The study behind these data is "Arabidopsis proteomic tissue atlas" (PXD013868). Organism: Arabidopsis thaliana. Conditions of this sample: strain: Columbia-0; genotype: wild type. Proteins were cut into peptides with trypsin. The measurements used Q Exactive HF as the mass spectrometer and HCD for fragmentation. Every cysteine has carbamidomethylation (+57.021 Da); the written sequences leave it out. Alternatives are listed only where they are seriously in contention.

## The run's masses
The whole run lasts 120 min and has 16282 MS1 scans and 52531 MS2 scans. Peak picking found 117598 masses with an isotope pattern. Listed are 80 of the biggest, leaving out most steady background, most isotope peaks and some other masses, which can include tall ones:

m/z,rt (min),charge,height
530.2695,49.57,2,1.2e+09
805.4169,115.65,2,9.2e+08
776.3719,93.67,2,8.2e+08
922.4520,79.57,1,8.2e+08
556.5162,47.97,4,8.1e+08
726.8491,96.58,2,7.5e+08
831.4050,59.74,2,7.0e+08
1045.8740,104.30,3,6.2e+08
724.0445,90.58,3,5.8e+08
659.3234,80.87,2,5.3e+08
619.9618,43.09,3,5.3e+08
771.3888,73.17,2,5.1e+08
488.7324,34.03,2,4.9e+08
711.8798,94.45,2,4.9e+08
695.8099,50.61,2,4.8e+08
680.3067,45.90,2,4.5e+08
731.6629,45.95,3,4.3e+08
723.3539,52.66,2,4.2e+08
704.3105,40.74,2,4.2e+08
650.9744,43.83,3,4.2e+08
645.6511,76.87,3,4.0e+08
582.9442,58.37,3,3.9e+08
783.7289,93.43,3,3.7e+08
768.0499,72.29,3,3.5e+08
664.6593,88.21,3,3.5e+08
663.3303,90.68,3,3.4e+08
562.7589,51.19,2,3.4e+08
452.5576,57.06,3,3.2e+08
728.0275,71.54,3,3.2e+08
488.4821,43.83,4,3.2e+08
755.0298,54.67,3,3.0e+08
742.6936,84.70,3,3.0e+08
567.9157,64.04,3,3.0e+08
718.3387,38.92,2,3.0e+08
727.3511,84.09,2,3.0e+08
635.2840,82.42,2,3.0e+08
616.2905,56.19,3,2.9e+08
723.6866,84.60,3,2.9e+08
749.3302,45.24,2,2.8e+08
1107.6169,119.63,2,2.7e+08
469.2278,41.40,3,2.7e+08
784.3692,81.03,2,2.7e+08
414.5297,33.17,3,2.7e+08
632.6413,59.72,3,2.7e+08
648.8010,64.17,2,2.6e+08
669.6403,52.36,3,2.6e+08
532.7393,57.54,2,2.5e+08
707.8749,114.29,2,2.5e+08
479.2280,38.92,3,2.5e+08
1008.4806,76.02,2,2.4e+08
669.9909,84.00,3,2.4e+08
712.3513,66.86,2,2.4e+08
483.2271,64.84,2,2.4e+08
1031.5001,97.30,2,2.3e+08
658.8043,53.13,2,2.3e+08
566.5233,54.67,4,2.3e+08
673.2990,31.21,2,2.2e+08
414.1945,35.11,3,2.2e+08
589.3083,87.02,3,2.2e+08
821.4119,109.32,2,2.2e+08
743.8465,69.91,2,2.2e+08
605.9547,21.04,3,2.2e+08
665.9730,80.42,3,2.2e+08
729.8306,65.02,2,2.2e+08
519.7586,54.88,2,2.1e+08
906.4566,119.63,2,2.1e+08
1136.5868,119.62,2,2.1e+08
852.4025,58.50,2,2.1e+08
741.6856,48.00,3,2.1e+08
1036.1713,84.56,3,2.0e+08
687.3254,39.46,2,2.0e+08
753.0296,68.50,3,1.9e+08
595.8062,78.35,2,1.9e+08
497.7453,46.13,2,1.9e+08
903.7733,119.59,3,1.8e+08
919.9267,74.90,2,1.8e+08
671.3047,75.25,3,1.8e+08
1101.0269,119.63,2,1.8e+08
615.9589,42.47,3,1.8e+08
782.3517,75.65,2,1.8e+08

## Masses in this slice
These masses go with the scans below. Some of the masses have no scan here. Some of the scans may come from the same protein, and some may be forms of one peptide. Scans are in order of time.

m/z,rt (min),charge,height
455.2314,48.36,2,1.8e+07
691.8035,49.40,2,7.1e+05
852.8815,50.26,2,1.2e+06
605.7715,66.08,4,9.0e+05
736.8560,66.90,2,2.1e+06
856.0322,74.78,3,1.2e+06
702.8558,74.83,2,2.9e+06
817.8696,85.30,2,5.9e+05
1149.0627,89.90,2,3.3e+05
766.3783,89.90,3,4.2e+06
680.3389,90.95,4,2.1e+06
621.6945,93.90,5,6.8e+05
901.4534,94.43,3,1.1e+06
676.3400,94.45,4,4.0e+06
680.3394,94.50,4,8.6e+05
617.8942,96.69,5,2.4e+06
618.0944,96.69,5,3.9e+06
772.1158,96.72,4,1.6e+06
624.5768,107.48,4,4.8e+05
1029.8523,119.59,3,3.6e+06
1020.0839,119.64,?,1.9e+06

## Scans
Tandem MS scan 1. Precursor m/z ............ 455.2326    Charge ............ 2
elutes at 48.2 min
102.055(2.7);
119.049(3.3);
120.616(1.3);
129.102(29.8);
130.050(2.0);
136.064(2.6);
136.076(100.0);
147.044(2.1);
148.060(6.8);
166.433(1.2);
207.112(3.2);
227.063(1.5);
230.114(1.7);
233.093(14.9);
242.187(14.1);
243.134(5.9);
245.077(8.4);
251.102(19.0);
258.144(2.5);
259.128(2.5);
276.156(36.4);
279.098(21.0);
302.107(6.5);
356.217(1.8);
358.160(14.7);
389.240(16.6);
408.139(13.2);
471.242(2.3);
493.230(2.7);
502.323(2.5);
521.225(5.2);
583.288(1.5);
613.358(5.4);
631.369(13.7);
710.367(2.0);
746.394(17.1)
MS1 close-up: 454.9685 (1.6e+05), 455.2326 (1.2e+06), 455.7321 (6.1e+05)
Call: YDELLEK
Estimated probability: 0.99
Matched peaks:
- imm. E, 102.055
- y1-H2O, 129.102
- imm. Y, 136.076
- internal-EL, 243.134
- internal-DE, 245.077
- a2, 251.102
- y2-H2O, 258.144
- y2-NH3, 259.128
- y2, 276.156
- b2, 279.098
- internal-ELL, 356.217
- internal-DEL, 358.160
- y3, 389.240
- b3, 408.139
- internal-DELL, 471.242
- a4, 493.230
- y4, 502.323
- b4, 521.225
- y5-H2O, 613.358
- y5, 631.369
- y6, 746.394

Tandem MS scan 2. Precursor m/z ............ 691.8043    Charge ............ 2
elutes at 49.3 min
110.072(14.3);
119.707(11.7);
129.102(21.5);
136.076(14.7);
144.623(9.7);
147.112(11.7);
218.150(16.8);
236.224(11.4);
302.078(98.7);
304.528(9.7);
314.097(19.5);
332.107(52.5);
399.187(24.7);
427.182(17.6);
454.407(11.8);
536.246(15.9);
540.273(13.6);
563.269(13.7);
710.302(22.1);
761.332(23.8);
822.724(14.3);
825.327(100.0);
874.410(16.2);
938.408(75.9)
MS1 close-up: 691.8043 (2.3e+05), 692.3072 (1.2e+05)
Call: ESDLLDM[Oxidation]SEEAK
Estimated probability: 0.99
Matched peaks:
- y1-H2O, 129.102
- y1, 147.112
- y2, 218.150
- b3-H2O, 314.097
- b3, 332.107
- b4-H2O, 427.182
- b5-H2O, 540.273
- y5, 563.269
- y6, 710.302
- y7-CH4SO, 761.332
- y7, 825.327
- y8-CH4SO, 874.410
- y8, 938.408

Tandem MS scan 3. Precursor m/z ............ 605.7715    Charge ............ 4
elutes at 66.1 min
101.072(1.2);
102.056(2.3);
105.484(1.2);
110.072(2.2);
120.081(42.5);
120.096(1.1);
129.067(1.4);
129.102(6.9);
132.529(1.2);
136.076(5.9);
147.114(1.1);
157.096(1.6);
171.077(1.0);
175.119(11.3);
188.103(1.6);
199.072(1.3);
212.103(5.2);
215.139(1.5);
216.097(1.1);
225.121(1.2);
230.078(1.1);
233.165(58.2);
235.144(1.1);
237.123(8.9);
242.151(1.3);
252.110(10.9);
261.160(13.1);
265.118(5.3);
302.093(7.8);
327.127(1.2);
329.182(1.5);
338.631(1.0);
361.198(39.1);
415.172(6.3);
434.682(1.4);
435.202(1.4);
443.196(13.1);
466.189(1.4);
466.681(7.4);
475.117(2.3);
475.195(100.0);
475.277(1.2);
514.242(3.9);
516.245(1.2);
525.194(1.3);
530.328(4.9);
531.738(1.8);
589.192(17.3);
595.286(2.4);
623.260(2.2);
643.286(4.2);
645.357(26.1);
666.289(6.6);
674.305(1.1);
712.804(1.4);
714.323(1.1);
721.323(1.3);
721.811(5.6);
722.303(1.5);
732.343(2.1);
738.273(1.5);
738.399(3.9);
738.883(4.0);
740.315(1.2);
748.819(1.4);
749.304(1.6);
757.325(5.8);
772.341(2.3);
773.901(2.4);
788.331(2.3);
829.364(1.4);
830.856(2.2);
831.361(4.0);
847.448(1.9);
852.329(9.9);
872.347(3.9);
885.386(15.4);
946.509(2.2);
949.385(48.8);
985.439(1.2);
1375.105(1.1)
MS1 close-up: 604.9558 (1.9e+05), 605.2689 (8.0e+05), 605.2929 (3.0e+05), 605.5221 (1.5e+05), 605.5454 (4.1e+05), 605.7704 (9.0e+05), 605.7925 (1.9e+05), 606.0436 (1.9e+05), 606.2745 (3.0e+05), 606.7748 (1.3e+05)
Call: NTLQCTEIQGFEEHHGTFDR selected as M+1
Estimated probability: 0.60
Close rivals: NTLQCTEIQ[Deamidated]GFEEHHGTFDR, 0.15; NTLQ[Deamidated]CTEIQGFEEHHGTFDR, 0.05
The extra dalton could be deamidation or an isotope peak.
Matched peaks for the first candidate:
- imm. Q, 101.072
- imm. E, 102.056
- imm. H, 110.072
- imm. F, 120.081
- y1, 175.119
- a2, 188.103
- b2-NH3, 199.072
- b2, 216.097
- b3, 329.182
- y7^2+, 435.202
- y5, 595.286
- y11^2+, 666.289
- y6-H2O, 714.323
- y12-H2O^2+, 721.323
- y12-NH3^2+, 721.811
- y6, 732.343
- b7-H2O, 829.364

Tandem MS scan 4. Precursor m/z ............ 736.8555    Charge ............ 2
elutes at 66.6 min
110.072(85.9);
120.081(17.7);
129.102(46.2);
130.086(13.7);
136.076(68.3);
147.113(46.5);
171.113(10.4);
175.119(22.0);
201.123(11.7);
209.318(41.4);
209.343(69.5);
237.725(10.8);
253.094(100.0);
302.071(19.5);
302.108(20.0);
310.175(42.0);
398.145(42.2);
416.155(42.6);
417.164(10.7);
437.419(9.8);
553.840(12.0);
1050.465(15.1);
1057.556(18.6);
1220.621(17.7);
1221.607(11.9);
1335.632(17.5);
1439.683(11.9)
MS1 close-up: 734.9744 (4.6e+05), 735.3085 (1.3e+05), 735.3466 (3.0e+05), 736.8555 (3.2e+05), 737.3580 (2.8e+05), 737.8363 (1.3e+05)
Call: HDYPSYSSLIYK
Estimated probability: 0.99
Matched peaks:
- imm. H, 110.072
- y1-H2O, 129.102
- y1-NH3, 130.086
- imm. Y, 136.076
- y1, 147.113
- internal-SL, 201.123
- b2, 253.094
- y2, 310.175
- b3-H2O, 398.145
- b3, 416.155
- b9, 1050.465
- y9, 1057.556
- y10, 1220.621
- y11, 1335.632

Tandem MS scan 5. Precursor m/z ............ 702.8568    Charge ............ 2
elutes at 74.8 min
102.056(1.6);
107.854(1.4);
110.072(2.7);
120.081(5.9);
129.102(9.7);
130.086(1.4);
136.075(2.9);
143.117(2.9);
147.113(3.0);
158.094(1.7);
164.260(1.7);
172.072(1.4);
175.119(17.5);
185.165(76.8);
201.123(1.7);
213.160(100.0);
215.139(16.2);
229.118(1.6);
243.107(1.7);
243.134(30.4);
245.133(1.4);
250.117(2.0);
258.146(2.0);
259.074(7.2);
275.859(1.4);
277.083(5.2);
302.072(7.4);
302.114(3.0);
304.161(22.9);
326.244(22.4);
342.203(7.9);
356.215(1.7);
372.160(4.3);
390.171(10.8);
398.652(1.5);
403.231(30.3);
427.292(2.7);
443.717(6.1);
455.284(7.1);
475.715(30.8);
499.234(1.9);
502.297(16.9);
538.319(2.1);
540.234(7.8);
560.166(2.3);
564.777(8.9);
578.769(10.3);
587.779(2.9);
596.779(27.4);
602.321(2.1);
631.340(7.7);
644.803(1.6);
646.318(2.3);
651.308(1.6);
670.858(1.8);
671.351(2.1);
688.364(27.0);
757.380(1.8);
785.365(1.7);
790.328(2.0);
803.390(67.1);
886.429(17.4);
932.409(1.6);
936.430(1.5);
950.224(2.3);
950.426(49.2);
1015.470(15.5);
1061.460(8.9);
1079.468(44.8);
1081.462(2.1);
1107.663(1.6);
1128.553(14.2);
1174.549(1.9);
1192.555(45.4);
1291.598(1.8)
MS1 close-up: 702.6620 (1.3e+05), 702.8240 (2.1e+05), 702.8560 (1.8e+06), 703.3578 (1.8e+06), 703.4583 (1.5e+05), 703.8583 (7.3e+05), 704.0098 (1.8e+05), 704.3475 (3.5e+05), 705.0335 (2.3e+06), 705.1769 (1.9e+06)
Call: LVLEM[Oxidation]N[Deamidated]GEVVER
Estimated probability: 0.99
Matched peaks:
- imm. E, 102.056
- y1-NH3, 158.094
- y1, 175.119
- a2, 185.165
- internal-EV-CO, 201.123
- b2, 213.160
- internal-LE-CO, 215.139
- internal-EV, 229.118
- internal-LE, 243.134
- y2, 304.161
- b3, 326.244
- internal-VLE, 342.203
- internal-LEM[Oxidation]-H2O, 372.160
- internal-LEM[Oxidation], 390.171
- y3, 403.231
- a4, 427.292
- y8-CH4SO^2+, 443.717
- b4, 455.284
- y8^2+, 475.715
- y4, 502.297
- y9^2+, 540.234
- y10-CH4SO^2+, 564.777
- y10-H2O^2+, 587.779
- y10^2+, 596.779
- b5, 602.321
- y5, 631.340
- y11^2+, 646.318
- precursor-CH4SO^2+, 670.858
- y6, 688.364
- y7, 803.390
- y8-CH4SO, 886.429
- y8-H2O, 932.409
- y8, 950.426
- y9-CH4SO, 1015.470
- y9-H2O, 1061.460
- y9, 1079.468
- y10-CH4SO, 1128.553
- y10-H2O, 1174.549
- y10, 1192.555

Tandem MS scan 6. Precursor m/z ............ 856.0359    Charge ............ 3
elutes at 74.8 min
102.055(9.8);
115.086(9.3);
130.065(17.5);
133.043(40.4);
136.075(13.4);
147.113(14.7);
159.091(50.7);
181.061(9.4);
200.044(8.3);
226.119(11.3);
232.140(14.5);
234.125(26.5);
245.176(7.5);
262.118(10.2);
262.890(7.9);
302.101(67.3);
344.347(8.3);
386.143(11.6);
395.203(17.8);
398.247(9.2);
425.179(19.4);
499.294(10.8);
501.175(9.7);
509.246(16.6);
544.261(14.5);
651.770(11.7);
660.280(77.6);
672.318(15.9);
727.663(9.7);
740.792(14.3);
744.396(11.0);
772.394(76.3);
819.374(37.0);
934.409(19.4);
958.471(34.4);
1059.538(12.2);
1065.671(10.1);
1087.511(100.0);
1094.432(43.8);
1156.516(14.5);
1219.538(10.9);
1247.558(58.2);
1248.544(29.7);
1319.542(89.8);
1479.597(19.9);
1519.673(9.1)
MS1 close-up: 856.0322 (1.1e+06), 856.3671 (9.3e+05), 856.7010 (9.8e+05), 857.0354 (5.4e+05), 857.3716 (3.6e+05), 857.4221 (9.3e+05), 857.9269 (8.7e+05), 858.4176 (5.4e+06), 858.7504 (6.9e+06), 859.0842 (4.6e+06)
Call: RQLTGSEWECPQCDFYNYGR
Estimated probability: 0.99
Matched peaks:
- imm. E, 102.055
- imm. C(cam), 133.043
- imm. Y, 136.075
- imm. W, 159.091
- internal-PQ, 226.119
- y2, 232.140
- y3, 395.203
- b3, 398.247
- internal-FYN, 425.179
- b4, 499.294
- internal-PQCD, 501.175
- y4, 509.246
- b9^2+, 544.261
- y10-NH3^2+, 651.770
- y10^2+, 660.280
- y5, 672.318
- a7, 744.396
- b7, 772.394
- y6, 819.374
- y7, 934.409
- b8, 958.471
- b9, 1087.511
- y8, 1094.432
- b10, 1247.558
- y10, 1319.542
- y11, 1479.597

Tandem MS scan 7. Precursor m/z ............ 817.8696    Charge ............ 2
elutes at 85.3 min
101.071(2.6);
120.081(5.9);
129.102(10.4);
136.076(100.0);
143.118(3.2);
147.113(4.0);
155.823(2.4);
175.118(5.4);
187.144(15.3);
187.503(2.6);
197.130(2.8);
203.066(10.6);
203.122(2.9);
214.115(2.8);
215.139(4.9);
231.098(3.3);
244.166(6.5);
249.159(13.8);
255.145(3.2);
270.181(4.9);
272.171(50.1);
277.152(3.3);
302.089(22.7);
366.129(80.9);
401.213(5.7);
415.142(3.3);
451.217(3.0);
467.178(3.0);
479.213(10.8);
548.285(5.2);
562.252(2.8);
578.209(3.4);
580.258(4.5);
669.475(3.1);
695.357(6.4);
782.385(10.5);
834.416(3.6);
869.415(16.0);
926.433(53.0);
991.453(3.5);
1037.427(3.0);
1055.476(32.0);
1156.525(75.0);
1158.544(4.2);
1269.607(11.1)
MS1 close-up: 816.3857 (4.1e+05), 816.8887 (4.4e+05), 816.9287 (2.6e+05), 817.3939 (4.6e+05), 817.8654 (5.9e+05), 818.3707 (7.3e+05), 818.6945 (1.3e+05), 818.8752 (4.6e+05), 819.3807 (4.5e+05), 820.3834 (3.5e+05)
Call: SDYITEGSSFFEPR
Estimated probability: 0.99
Matched peaks:
- imm. F, 120.081
- imm. Y, 136.076
- y1, 175.118
- internal-IT-CO, 187.144
- internal-IT-H2O, 197.130
- b2, 203.066
- internal-IT, 215.139
- internal-TE, 231.098
- internal-YI-CO, 249.159
- y2-NH3, 255.145
- y2, 272.171
- internal-YI, 277.152
- b3, 366.129
- y3, 401.213
- a4, 451.217
- b4, 479.213
- y4, 548.285
- b5-H2O, 562.252
- b5, 580.258
- y6, 782.385
- y7, 869.415
- y8, 926.433
- y9, 1055.476
- y10, 1156.525
- y11, 1269.607

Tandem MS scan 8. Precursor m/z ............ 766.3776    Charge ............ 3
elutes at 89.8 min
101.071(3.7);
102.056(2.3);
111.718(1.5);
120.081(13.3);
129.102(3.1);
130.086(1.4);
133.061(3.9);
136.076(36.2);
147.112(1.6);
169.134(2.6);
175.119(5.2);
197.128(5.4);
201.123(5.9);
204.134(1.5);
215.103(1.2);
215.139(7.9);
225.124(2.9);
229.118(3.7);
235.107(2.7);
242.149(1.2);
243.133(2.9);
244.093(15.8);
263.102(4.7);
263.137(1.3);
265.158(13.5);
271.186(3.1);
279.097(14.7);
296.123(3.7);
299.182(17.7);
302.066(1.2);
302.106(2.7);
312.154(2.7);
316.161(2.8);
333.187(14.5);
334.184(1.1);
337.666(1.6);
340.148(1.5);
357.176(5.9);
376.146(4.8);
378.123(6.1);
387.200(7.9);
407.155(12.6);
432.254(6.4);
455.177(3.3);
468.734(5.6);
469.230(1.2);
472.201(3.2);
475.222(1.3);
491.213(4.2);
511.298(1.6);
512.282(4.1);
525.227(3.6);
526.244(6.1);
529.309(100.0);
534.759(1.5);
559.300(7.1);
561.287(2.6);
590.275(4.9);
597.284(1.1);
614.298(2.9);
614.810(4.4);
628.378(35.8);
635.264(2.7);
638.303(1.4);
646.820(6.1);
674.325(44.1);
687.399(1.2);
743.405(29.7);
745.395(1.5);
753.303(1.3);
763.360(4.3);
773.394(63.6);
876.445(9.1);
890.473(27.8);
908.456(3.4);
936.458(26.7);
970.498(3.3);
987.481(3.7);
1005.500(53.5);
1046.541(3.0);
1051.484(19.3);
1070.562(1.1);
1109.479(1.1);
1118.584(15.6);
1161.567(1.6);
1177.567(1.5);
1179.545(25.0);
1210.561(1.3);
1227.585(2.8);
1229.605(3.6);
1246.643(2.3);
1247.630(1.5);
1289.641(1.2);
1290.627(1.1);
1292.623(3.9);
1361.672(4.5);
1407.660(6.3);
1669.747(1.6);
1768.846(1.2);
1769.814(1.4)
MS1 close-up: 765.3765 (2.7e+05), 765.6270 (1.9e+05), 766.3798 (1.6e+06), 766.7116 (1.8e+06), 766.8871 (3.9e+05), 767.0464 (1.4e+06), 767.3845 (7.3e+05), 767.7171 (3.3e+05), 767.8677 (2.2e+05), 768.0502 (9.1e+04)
Call: RAAPYDVYDQLDFDVPVGTR
Estimated probability: 0.99
Matched peaks:
- imm. Q, 101.071
- imm. F, 120.081
- imm. Y, 136.076
- internal-VP-CO, 169.134
- y1, 175.119
- internal-VP, 197.128
- internal-LD-CO, 201.123
- internal-DV, 215.103
- internal-LD, 229.118
- internal-DF-CO, 235.107
- internal-QL, 242.149
- internal-DQ, 244.093
- internal-DF, 263.102
- internal-VY, 263.137
- y5^2+, 265.158
- a3, 271.186
- internal-YD, 279.097
- b3, 299.182
- internal-DVP, 312.154
- y3-NH3, 316.161
- y3, 333.187
- b6^2+, 337.666
- internal-DQL, 357.176
- b7^2+, 387.200
- internal-YDQ, 407.155
- y4, 432.254
- b8^2+, 468.734
- internal-DQLD, 472.201
- internal-PYDV, 475.222
- internal-LDFD, 491.213
- y5-H2O, 511.298
- y5-NH3, 512.282
- b9^2+, 526.244
- y5, 529.309
- b5, 559.300
- b10^2+, 590.275
- y6, 628.378
- b11-NH3^2+, 638.303
- b11^2+, 646.820
- b6, 674.325
- y7, 743.405
- a7, 745.395
- b7, 773.394
- y8, 890.473
- a8, 908.456
- b8, 936.458
- y9-H2O, 987.481
- y9, 1005.500
- b9, 1051.484
- y10, 1118.584
- b10, 1179.545
- y11-NH3, 1229.605
- y11, 1246.643
- b11, 1292.623
- y12, 1361.672
- b12, 1407.660
- b14, 1669.747

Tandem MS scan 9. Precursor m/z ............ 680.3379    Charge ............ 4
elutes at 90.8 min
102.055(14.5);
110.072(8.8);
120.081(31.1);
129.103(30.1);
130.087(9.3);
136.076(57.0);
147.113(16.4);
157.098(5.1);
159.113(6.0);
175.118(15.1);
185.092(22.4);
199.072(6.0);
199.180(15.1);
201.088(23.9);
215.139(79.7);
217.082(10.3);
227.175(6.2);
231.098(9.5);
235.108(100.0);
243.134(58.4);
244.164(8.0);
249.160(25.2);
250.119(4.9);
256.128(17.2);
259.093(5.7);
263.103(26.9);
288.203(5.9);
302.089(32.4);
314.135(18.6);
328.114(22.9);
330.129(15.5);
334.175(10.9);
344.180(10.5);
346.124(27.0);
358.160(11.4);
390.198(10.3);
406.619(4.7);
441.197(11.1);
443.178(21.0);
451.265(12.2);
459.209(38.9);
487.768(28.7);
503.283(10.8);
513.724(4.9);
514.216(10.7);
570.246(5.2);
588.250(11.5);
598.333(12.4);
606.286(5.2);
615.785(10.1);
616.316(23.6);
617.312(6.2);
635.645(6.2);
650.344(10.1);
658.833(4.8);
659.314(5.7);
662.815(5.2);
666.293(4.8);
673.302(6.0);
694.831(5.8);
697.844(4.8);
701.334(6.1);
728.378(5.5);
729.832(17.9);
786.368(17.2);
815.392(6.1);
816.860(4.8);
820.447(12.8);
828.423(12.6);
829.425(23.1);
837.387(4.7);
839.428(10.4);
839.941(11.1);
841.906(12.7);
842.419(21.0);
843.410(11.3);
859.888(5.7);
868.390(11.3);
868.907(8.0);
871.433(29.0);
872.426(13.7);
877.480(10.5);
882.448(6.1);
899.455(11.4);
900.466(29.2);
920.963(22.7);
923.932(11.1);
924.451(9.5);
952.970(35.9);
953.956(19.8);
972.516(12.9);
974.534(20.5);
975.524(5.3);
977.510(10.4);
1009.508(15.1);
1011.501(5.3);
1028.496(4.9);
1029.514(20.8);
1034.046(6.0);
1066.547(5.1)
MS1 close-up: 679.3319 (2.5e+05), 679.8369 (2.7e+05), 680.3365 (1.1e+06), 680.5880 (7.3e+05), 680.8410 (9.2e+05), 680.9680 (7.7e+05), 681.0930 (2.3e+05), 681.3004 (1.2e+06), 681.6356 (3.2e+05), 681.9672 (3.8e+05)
Call: LEDTELIYGILIDKDM[Oxidation]SHPQM[Oxidation]PK
Estimated probability: 0.99
Matched peaks:
- imm. E, 102.055
- imm. H, 110.072
- y1-H2O, 129.103
- y1-NH3, 130.087
- imm. Y, 136.076
- y1, 147.113
- a2, 215.139
- b2, 243.134
- y2, 244.164
- internal-EDT-H2O, 328.114
- internal-IYG, 334.175
- internal-TEL, 344.180
- internal-EDT, 346.124
- b3, 358.160
- b4-H2O, 441.197
- b4, 459.209
- b5-H2O, 570.246
- b5, 588.250
- y10^2+, 615.785
- y5, 616.316
- y16^3+, 635.645
- y11^2+, 673.302
- y12-CH4SO^2+, 697.844
- b6, 701.334
- y12^2+, 729.832
- y15^2+, 871.433
- y16-CH4SO^2+, 920.963
- y16^2+, 952.970
- y17-CH4SO^2+, 977.510
- y17^2+, 1009.508

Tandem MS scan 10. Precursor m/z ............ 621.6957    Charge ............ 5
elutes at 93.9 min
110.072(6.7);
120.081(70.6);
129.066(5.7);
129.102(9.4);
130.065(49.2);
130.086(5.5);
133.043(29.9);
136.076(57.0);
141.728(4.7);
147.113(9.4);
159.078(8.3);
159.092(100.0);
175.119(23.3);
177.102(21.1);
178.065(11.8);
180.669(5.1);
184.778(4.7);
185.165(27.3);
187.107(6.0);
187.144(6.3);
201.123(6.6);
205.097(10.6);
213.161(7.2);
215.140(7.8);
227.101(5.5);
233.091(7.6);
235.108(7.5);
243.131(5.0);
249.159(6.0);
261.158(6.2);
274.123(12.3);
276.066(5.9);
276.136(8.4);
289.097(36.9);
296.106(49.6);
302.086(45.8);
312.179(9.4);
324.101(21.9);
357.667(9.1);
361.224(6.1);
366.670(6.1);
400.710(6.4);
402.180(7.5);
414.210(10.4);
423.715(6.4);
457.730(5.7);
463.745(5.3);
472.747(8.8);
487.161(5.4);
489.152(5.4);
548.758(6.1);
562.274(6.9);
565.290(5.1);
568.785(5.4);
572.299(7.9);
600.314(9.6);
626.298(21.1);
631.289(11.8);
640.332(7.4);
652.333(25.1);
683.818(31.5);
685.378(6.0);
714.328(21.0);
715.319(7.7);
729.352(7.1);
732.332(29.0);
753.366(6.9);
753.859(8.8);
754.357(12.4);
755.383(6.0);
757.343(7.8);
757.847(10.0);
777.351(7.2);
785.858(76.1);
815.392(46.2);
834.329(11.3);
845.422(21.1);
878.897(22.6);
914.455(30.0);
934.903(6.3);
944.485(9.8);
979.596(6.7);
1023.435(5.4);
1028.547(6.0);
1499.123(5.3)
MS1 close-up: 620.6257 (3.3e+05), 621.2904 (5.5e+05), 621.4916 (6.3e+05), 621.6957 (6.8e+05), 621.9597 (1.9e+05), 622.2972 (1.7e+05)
Call: CKDVGATLVICQWGFDDEANHLLM[Oxidation]HR selected as M+3
Estimated probability: 0.95
Close rivals: CKDVGATLVICQ[Deamidated]WGFDDEANHLLM[Oxidation]HR selected as M+2, 0.05
The extra dalton could be deamidation or an isotope peak.
Matched peaks for the first candidate:
- imm. H, 110.072
- imm. F, 120.081
- internal-GA, 129.066
- a1, 133.043
- imm. W, 159.092
- y1, 175.119
- internal-GF-CO, 177.102
- internal-LV-CO, 185.165
- internal-TL-CO, 187.144
- internal-GF, 205.097
- internal-LV, 213.161
- internal-TL, 215.140
- internal-IC, 274.123
- internal-CQ, 289.097
- y2, 312.179
- b7-H2O^2+, 357.667
- b7^2+, 366.670
- internal-ICQ, 402.180
- b8-H2O^2+, 414.210
- b9-H2O^2+, 463.745
- b9^2+, 472.747
- y9^2+, 568.785
- y4, 572.299
- y10^2+, 626.298
- b6, 631.289
- y11^2+, 683.818
- y5, 685.378
- b7-H2O, 714.328
- b7-NH3, 715.319
- b7, 732.332
- y13-CH4SO^2+, 753.859
- y13-CH4SO^2+ 13C, 754.357
- y12^2+, 757.343
- y12^2+ 13C, 757.847
- y13-NH3^2+, 777.351
- y13^2+, 785.858
- b8, 845.422
- y14^2+, 878.897
- b9, 944.485

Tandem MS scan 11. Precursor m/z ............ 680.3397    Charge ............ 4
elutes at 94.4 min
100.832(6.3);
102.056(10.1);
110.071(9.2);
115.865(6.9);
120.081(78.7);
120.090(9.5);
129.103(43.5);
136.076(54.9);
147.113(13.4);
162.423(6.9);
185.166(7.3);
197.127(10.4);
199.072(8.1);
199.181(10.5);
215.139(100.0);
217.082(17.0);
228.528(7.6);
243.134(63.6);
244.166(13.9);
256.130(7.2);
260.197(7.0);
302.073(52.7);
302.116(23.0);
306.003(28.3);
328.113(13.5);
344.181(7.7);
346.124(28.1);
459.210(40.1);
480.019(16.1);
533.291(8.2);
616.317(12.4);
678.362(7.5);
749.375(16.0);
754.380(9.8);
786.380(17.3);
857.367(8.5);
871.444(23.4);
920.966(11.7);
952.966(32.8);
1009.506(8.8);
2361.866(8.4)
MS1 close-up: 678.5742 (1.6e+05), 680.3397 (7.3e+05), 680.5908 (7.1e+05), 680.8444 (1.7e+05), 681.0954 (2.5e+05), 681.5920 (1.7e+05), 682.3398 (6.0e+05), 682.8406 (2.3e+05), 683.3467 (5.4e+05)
Same precursor as scan 9, but 4 min later. Recurring here: scan 9's b2, b4, y1, y2, y5, y16^2+ and y17^2+.
Call: LEDTELIYGILIDKDM[Oxidation]SHPQM[Oxidation]PK
Estimated probability: 0.90
Matched peaks:
- imm. E, 102.056
- imm. H, 110.071
- y1-H2O, 129.103
- imm. Y, 136.076
- y1, 147.113
- internal-DT-H2O, 199.072
- a2, 215.139
- internal-DT, 217.082
- b2, 243.134
- y2, 244.166
- internal-EDT-H2O, 328.113
- internal-TEL, 344.181
- internal-EDT, 346.124
- b4, 459.210
- y5, 616.317
- y13-CH4SO^2+, 754.380
- y13^2+, 786.380
- y16-CH4SO^2+, 920.966
- y16^2+, 952.966
- y17^2+, 1009.506

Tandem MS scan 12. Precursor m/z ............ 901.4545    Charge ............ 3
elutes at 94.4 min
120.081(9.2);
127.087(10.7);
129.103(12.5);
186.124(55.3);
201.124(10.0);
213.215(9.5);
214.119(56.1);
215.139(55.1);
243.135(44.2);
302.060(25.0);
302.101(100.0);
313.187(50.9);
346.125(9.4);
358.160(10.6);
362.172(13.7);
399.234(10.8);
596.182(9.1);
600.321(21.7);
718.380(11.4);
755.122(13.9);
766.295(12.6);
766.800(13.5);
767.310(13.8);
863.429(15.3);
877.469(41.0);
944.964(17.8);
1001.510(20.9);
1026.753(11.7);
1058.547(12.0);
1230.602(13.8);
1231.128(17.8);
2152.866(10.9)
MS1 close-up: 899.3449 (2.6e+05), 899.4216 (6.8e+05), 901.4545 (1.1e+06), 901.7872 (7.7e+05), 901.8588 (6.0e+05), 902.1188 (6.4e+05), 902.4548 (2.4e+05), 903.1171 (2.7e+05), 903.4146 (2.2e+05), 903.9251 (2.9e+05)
Relative to scan 9, this peptide measures about 15.98 Da lighter. The peaks in common include that scan's b2 and b3. Moved by the same mass, divided by the ion's charge: that scan's y5 to 600.321, y15^2+ to 863.429, y16^2+ to 944.964, y17^2+ to 1001.510.
Call: LEDTELIYGILIDKDM[Oxidation]SHPQMPK
Estimated probability: 0.85
Matched peaks:
- y1-H2O, 129.103
- a2, 215.139
- b2, 243.135
- internal-EDT, 346.125
- b3, 358.160
- y5, 600.321
- y15^2+, 863.429
- y16^2+, 944.964
- y17^2+, 1001.510
- y21^2+, 1230.602

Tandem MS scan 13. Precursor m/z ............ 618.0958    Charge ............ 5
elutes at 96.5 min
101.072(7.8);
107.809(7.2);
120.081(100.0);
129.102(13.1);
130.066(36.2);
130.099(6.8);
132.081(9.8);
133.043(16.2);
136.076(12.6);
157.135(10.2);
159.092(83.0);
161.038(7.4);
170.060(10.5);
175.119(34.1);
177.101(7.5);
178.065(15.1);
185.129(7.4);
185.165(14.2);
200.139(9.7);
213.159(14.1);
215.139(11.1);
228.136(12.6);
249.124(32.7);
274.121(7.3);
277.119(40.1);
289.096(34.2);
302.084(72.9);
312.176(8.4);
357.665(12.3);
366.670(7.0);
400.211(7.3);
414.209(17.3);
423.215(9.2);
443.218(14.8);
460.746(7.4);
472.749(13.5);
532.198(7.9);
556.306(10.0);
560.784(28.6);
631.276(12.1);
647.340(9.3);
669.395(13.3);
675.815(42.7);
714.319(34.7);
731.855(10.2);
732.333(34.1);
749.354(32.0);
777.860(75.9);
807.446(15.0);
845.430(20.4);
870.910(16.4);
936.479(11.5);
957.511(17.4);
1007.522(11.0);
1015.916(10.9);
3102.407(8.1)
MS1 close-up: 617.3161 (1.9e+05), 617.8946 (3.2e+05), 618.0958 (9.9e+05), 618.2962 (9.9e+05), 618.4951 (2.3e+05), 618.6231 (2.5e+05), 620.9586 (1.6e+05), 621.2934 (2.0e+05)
Call: CKDVGATLVICQWGFDDEANHLLMHR selected as M+1
Estimated probability: 0.98
Matched peaks:
- imm. Q, 101.072
- imm. F, 120.081
- a1, 133.043
- imm. W, 159.092
- y1, 175.119
- internal-LV-CO, 185.165
- internal-LV, 213.159
- internal-TL, 215.139
- internal-VGA, 228.136
- internal-IC, 274.121
- internal-CQ, 289.096
- y2, 312.176
- b7-H2O^2+, 357.665
- b7^2+, 366.670
- b8-H2O^2+, 414.209
- b8^2+, 423.215
- y3, 443.218
- y7^2+, 460.746
- b9^2+, 472.749
- internal-CQWG, 532.198
- y4, 556.306
- y9^2+, 560.784
- b6, 631.276
- y5, 669.395
- y11^2+, 675.815
- b7-H2O, 714.319
- b7, 732.333
- y12^2+, 749.354
- y13^2+, 777.860
- b8, 845.430
- y14^2+, 870.910

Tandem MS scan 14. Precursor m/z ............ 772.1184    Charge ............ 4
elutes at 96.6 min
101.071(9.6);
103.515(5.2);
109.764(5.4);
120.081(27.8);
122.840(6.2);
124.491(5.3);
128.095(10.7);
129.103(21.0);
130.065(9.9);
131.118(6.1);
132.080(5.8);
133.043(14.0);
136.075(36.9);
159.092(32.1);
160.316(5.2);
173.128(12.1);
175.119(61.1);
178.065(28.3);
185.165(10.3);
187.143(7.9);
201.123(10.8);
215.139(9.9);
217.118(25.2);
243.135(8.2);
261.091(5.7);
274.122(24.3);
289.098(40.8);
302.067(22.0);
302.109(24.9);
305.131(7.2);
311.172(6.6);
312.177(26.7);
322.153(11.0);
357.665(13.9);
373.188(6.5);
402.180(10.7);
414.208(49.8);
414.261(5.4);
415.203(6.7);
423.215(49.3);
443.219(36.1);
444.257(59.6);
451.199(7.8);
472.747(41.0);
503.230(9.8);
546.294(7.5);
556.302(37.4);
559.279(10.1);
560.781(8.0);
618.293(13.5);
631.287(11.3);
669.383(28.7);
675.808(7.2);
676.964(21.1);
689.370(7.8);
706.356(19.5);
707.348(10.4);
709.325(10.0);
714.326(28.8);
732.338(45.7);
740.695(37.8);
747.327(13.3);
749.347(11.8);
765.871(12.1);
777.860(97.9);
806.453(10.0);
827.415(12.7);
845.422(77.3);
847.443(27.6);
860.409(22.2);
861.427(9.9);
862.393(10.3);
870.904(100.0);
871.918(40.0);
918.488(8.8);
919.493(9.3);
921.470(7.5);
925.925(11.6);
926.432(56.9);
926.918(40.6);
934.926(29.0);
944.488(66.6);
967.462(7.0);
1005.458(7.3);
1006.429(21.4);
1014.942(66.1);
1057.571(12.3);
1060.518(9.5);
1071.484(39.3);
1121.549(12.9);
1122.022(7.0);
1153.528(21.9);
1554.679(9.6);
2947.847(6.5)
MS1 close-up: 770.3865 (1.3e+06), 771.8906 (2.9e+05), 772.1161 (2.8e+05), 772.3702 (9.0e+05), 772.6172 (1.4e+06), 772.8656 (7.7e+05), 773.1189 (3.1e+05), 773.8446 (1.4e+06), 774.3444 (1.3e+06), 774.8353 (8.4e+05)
Call: CKDVGATLVICQWGFDDEANHLLMHR
Estimated probability: 0.99
Matched peaks:
- imm. Q, 101.071
- imm. F, 120.081
- a1, 133.043
- imm. W, 159.092
- y1, 175.119
- internal-TL-CO, 187.143
- internal-TL, 215.139
- internal-IC, 274.122
- internal-CQ, 289.098
- y2, 312.177
- b7-H2O^2+, 357.665
- internal-VIC, 373.188
- internal-ICQ, 402.180
- b8-H2O^2+, 414.208
- b8^2+, 423.215
- y3, 443.219
- b9^2+, 472.747
- b4, 503.230
- y4, 556.302
- y9^2+, 560.781
- y10^2+, 618.293
- b6, 631.287
- y5, 669.383
- y11^2+, 675.808
- y16^3+, 676.964
- b7-H2O, 714.326
- b7, 732.338
- y12^2+, 749.347
- y13^2+, 777.860
- y6, 806.453
- b8-H2O, 827.415
- b8, 845.422
- y14-NH3^2+, 862.393
- y14^2+, 870.904
- b16^2+, 925.925
- y15^2+, 934.926
- b9, 944.488
- y16-NH3^2+, 1006.429
- y16^2+, 1014.942
- b10, 1057.571
- y17^2+, 1071.484

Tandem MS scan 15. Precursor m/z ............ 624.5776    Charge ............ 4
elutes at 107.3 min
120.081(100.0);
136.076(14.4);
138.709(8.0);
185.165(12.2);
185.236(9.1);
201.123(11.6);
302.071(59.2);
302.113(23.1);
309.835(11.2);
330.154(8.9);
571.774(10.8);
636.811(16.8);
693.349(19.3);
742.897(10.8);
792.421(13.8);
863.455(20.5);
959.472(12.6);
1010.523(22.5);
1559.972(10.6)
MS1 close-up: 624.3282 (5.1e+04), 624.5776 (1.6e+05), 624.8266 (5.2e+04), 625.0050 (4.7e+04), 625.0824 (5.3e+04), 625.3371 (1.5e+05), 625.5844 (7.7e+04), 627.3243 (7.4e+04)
Call: LEVHEIAAFVLNQAGHYEAINR selected as M+1
Estimated probability: 0.90
Matched peaks:
- imm. F, 120.081
- imm. Y, 136.076
- y11^2+, 636.811
- y12^2+, 693.349
- y13^2+, 742.897
- b7, 792.421
- b8, 863.455
- y8, 959.472
- b9, 1010.523

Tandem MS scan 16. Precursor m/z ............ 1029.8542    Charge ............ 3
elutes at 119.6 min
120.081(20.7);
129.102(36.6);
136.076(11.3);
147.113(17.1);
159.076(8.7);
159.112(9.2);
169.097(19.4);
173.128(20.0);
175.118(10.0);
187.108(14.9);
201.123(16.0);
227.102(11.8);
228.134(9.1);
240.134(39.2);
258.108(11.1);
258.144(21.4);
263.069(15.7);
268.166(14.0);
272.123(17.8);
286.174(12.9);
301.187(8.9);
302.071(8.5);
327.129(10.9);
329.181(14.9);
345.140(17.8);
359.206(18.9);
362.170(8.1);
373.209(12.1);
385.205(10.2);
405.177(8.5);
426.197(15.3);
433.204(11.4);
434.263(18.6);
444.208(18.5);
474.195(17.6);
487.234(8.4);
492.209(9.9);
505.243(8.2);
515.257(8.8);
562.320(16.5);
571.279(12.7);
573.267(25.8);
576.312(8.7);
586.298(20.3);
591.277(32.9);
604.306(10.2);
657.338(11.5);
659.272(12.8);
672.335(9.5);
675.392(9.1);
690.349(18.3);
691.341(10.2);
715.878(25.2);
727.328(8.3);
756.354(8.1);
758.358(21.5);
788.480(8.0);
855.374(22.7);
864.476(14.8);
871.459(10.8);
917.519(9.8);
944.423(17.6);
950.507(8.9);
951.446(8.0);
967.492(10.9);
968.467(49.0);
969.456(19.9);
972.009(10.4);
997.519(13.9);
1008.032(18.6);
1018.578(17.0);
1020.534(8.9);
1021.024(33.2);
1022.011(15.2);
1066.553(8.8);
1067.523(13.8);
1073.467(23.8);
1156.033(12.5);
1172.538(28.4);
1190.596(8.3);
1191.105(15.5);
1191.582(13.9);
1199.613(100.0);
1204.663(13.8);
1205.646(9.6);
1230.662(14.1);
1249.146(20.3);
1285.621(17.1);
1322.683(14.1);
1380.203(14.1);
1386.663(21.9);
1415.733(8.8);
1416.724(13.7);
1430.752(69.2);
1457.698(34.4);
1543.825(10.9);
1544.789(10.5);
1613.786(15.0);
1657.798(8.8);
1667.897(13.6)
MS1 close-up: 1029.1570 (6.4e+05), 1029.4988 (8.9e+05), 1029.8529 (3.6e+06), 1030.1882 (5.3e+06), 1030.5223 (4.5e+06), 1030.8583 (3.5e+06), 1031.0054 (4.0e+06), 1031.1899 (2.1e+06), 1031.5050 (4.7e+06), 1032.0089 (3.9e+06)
Call: VSAADFVPSYHNQQLPEWTELLQSLSK
Estimated probability: 0.99
Matched peaks:
- imm. F, 120.081
- y1-H2O, 129.102
- imm. Y, 136.076
- y1, 147.113
- internal-SA, 159.076
- a2, 159.112
- b2-H2O, 169.097
- internal-SL-CO, 173.128
- b2, 187.108
- internal-SL, 201.123
- internal-PE, 227.102
- b3-H2O, 240.134
- internal-AAD, 258.108
- b3, 258.144
- a4, 301.187
- b4, 329.181
- internal-SAAD, 345.140
- internal-DFV, 362.170
- internal-AADF, 405.177
- b5-H2O, 426.197
- y4, 434.263
- b5, 444.208
- y5, 562.320
- b6-H2O, 573.267
- b6, 591.277
- b7-H2O, 672.335
- y6, 675.392
- b7, 690.349
- y12^2+, 715.878
- internal-PEWTEL, 756.354
- y7, 788.480
- y8, 917.519
- y9, 1018.578
- y20-H2O^2+, 1190.596
- y20-NH3^2+, 1191.105
- y20^2+, 1199.613
- y10, 1204.663
- y21^2+, 1249.146
- y22^2+, 1322.683
- y23^2+, 1380.203
- y24^2+, 1415.733
- y12, 1430.752
- y13, 1543.825
- b15, 1657.798

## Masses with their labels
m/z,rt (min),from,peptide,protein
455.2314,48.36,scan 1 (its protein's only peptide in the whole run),YDELLEK,CYP705A27 (rests on one peptide)
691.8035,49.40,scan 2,ESDLLDM[Oxidation]SEEAK,VAR3
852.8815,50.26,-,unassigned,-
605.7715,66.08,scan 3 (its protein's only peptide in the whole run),NTLQCTEIQGFEEHHGTFDR selected as M+1 (uncertain),At1g47340 (rests on one peptide)
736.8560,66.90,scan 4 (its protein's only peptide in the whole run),HDYPSYSSLIYK,At1g07740 (rests on one peptide)
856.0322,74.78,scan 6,RQLTGSEWECPQCDFYNYGR,VAR3
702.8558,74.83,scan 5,LVLEM[Oxidation]N[Deamidated]GEVVER,NAD7
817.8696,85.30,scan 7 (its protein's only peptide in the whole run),SDYITEGSSFFEPR,CRK3 (rests on one peptide)
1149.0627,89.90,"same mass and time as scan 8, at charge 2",RAAPYDVYDQLDFDVPVGTR,NAD7
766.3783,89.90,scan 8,RAAPYDVYDQLDFDVPVGTR,NAD7
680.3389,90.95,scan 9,LEDTELIYGILIDKDM[Oxidation]SHPQM[Oxidation]PK,CCT5
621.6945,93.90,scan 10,CKDVGATLVICQWGFDDEANHLLM[Oxidation]HR selected as M+3,CCT5
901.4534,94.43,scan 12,LEDTELIYGILIDKDM[Oxidation]SHPQMPK,CCT5
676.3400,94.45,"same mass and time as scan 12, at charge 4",LEDTELIYGILIDKDM[Oxidation]SHPQMPK,CCT5
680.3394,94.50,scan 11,LEDTELIYGILIDKDM[Oxidation]SHPQM[Oxidation]PK,CCT5
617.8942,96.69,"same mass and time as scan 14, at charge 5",CKDVGATLVICQWGFDDEANHLLMHR,CCT5
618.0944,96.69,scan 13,CKDVGATLVICQWGFDDEANHLLMHR selected as M+1,CCT5
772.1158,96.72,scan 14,CKDVGATLVICQWGFDDEANHLLMHR,CCT5
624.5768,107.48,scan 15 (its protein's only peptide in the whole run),LEVHEIAAFVLNQAGHYEAINR selected as M+1,ATG11 (rests on one peptide)
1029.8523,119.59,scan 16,VSAADFVPSYHNQQLPEWTELLQSLSK,VAR3
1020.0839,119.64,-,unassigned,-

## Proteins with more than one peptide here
- Scans 2, 6 and 16: 3 peptides of Zinc finger protein VAR3, chloroplastic (VAR3, Q8S9K3). These scans cover residues 78-104, 306-325 and 674-685 of its 758 residues.
- Scans 5 and 8: 2 peptides of NADH dehydrogenase [ubiquinone] iron-sulfur protein 2 (NAD7, P93306). These scans cover residues 28-39 and 235-254 of its 394 residues.
- Scans 9, 10, 11, 12, 13 and 14: 2 peptides of T-complex protein 1 subunit epsilon (CCT5, O04450). These scans cover residues 215-237 and 288-313 of its 535 residues.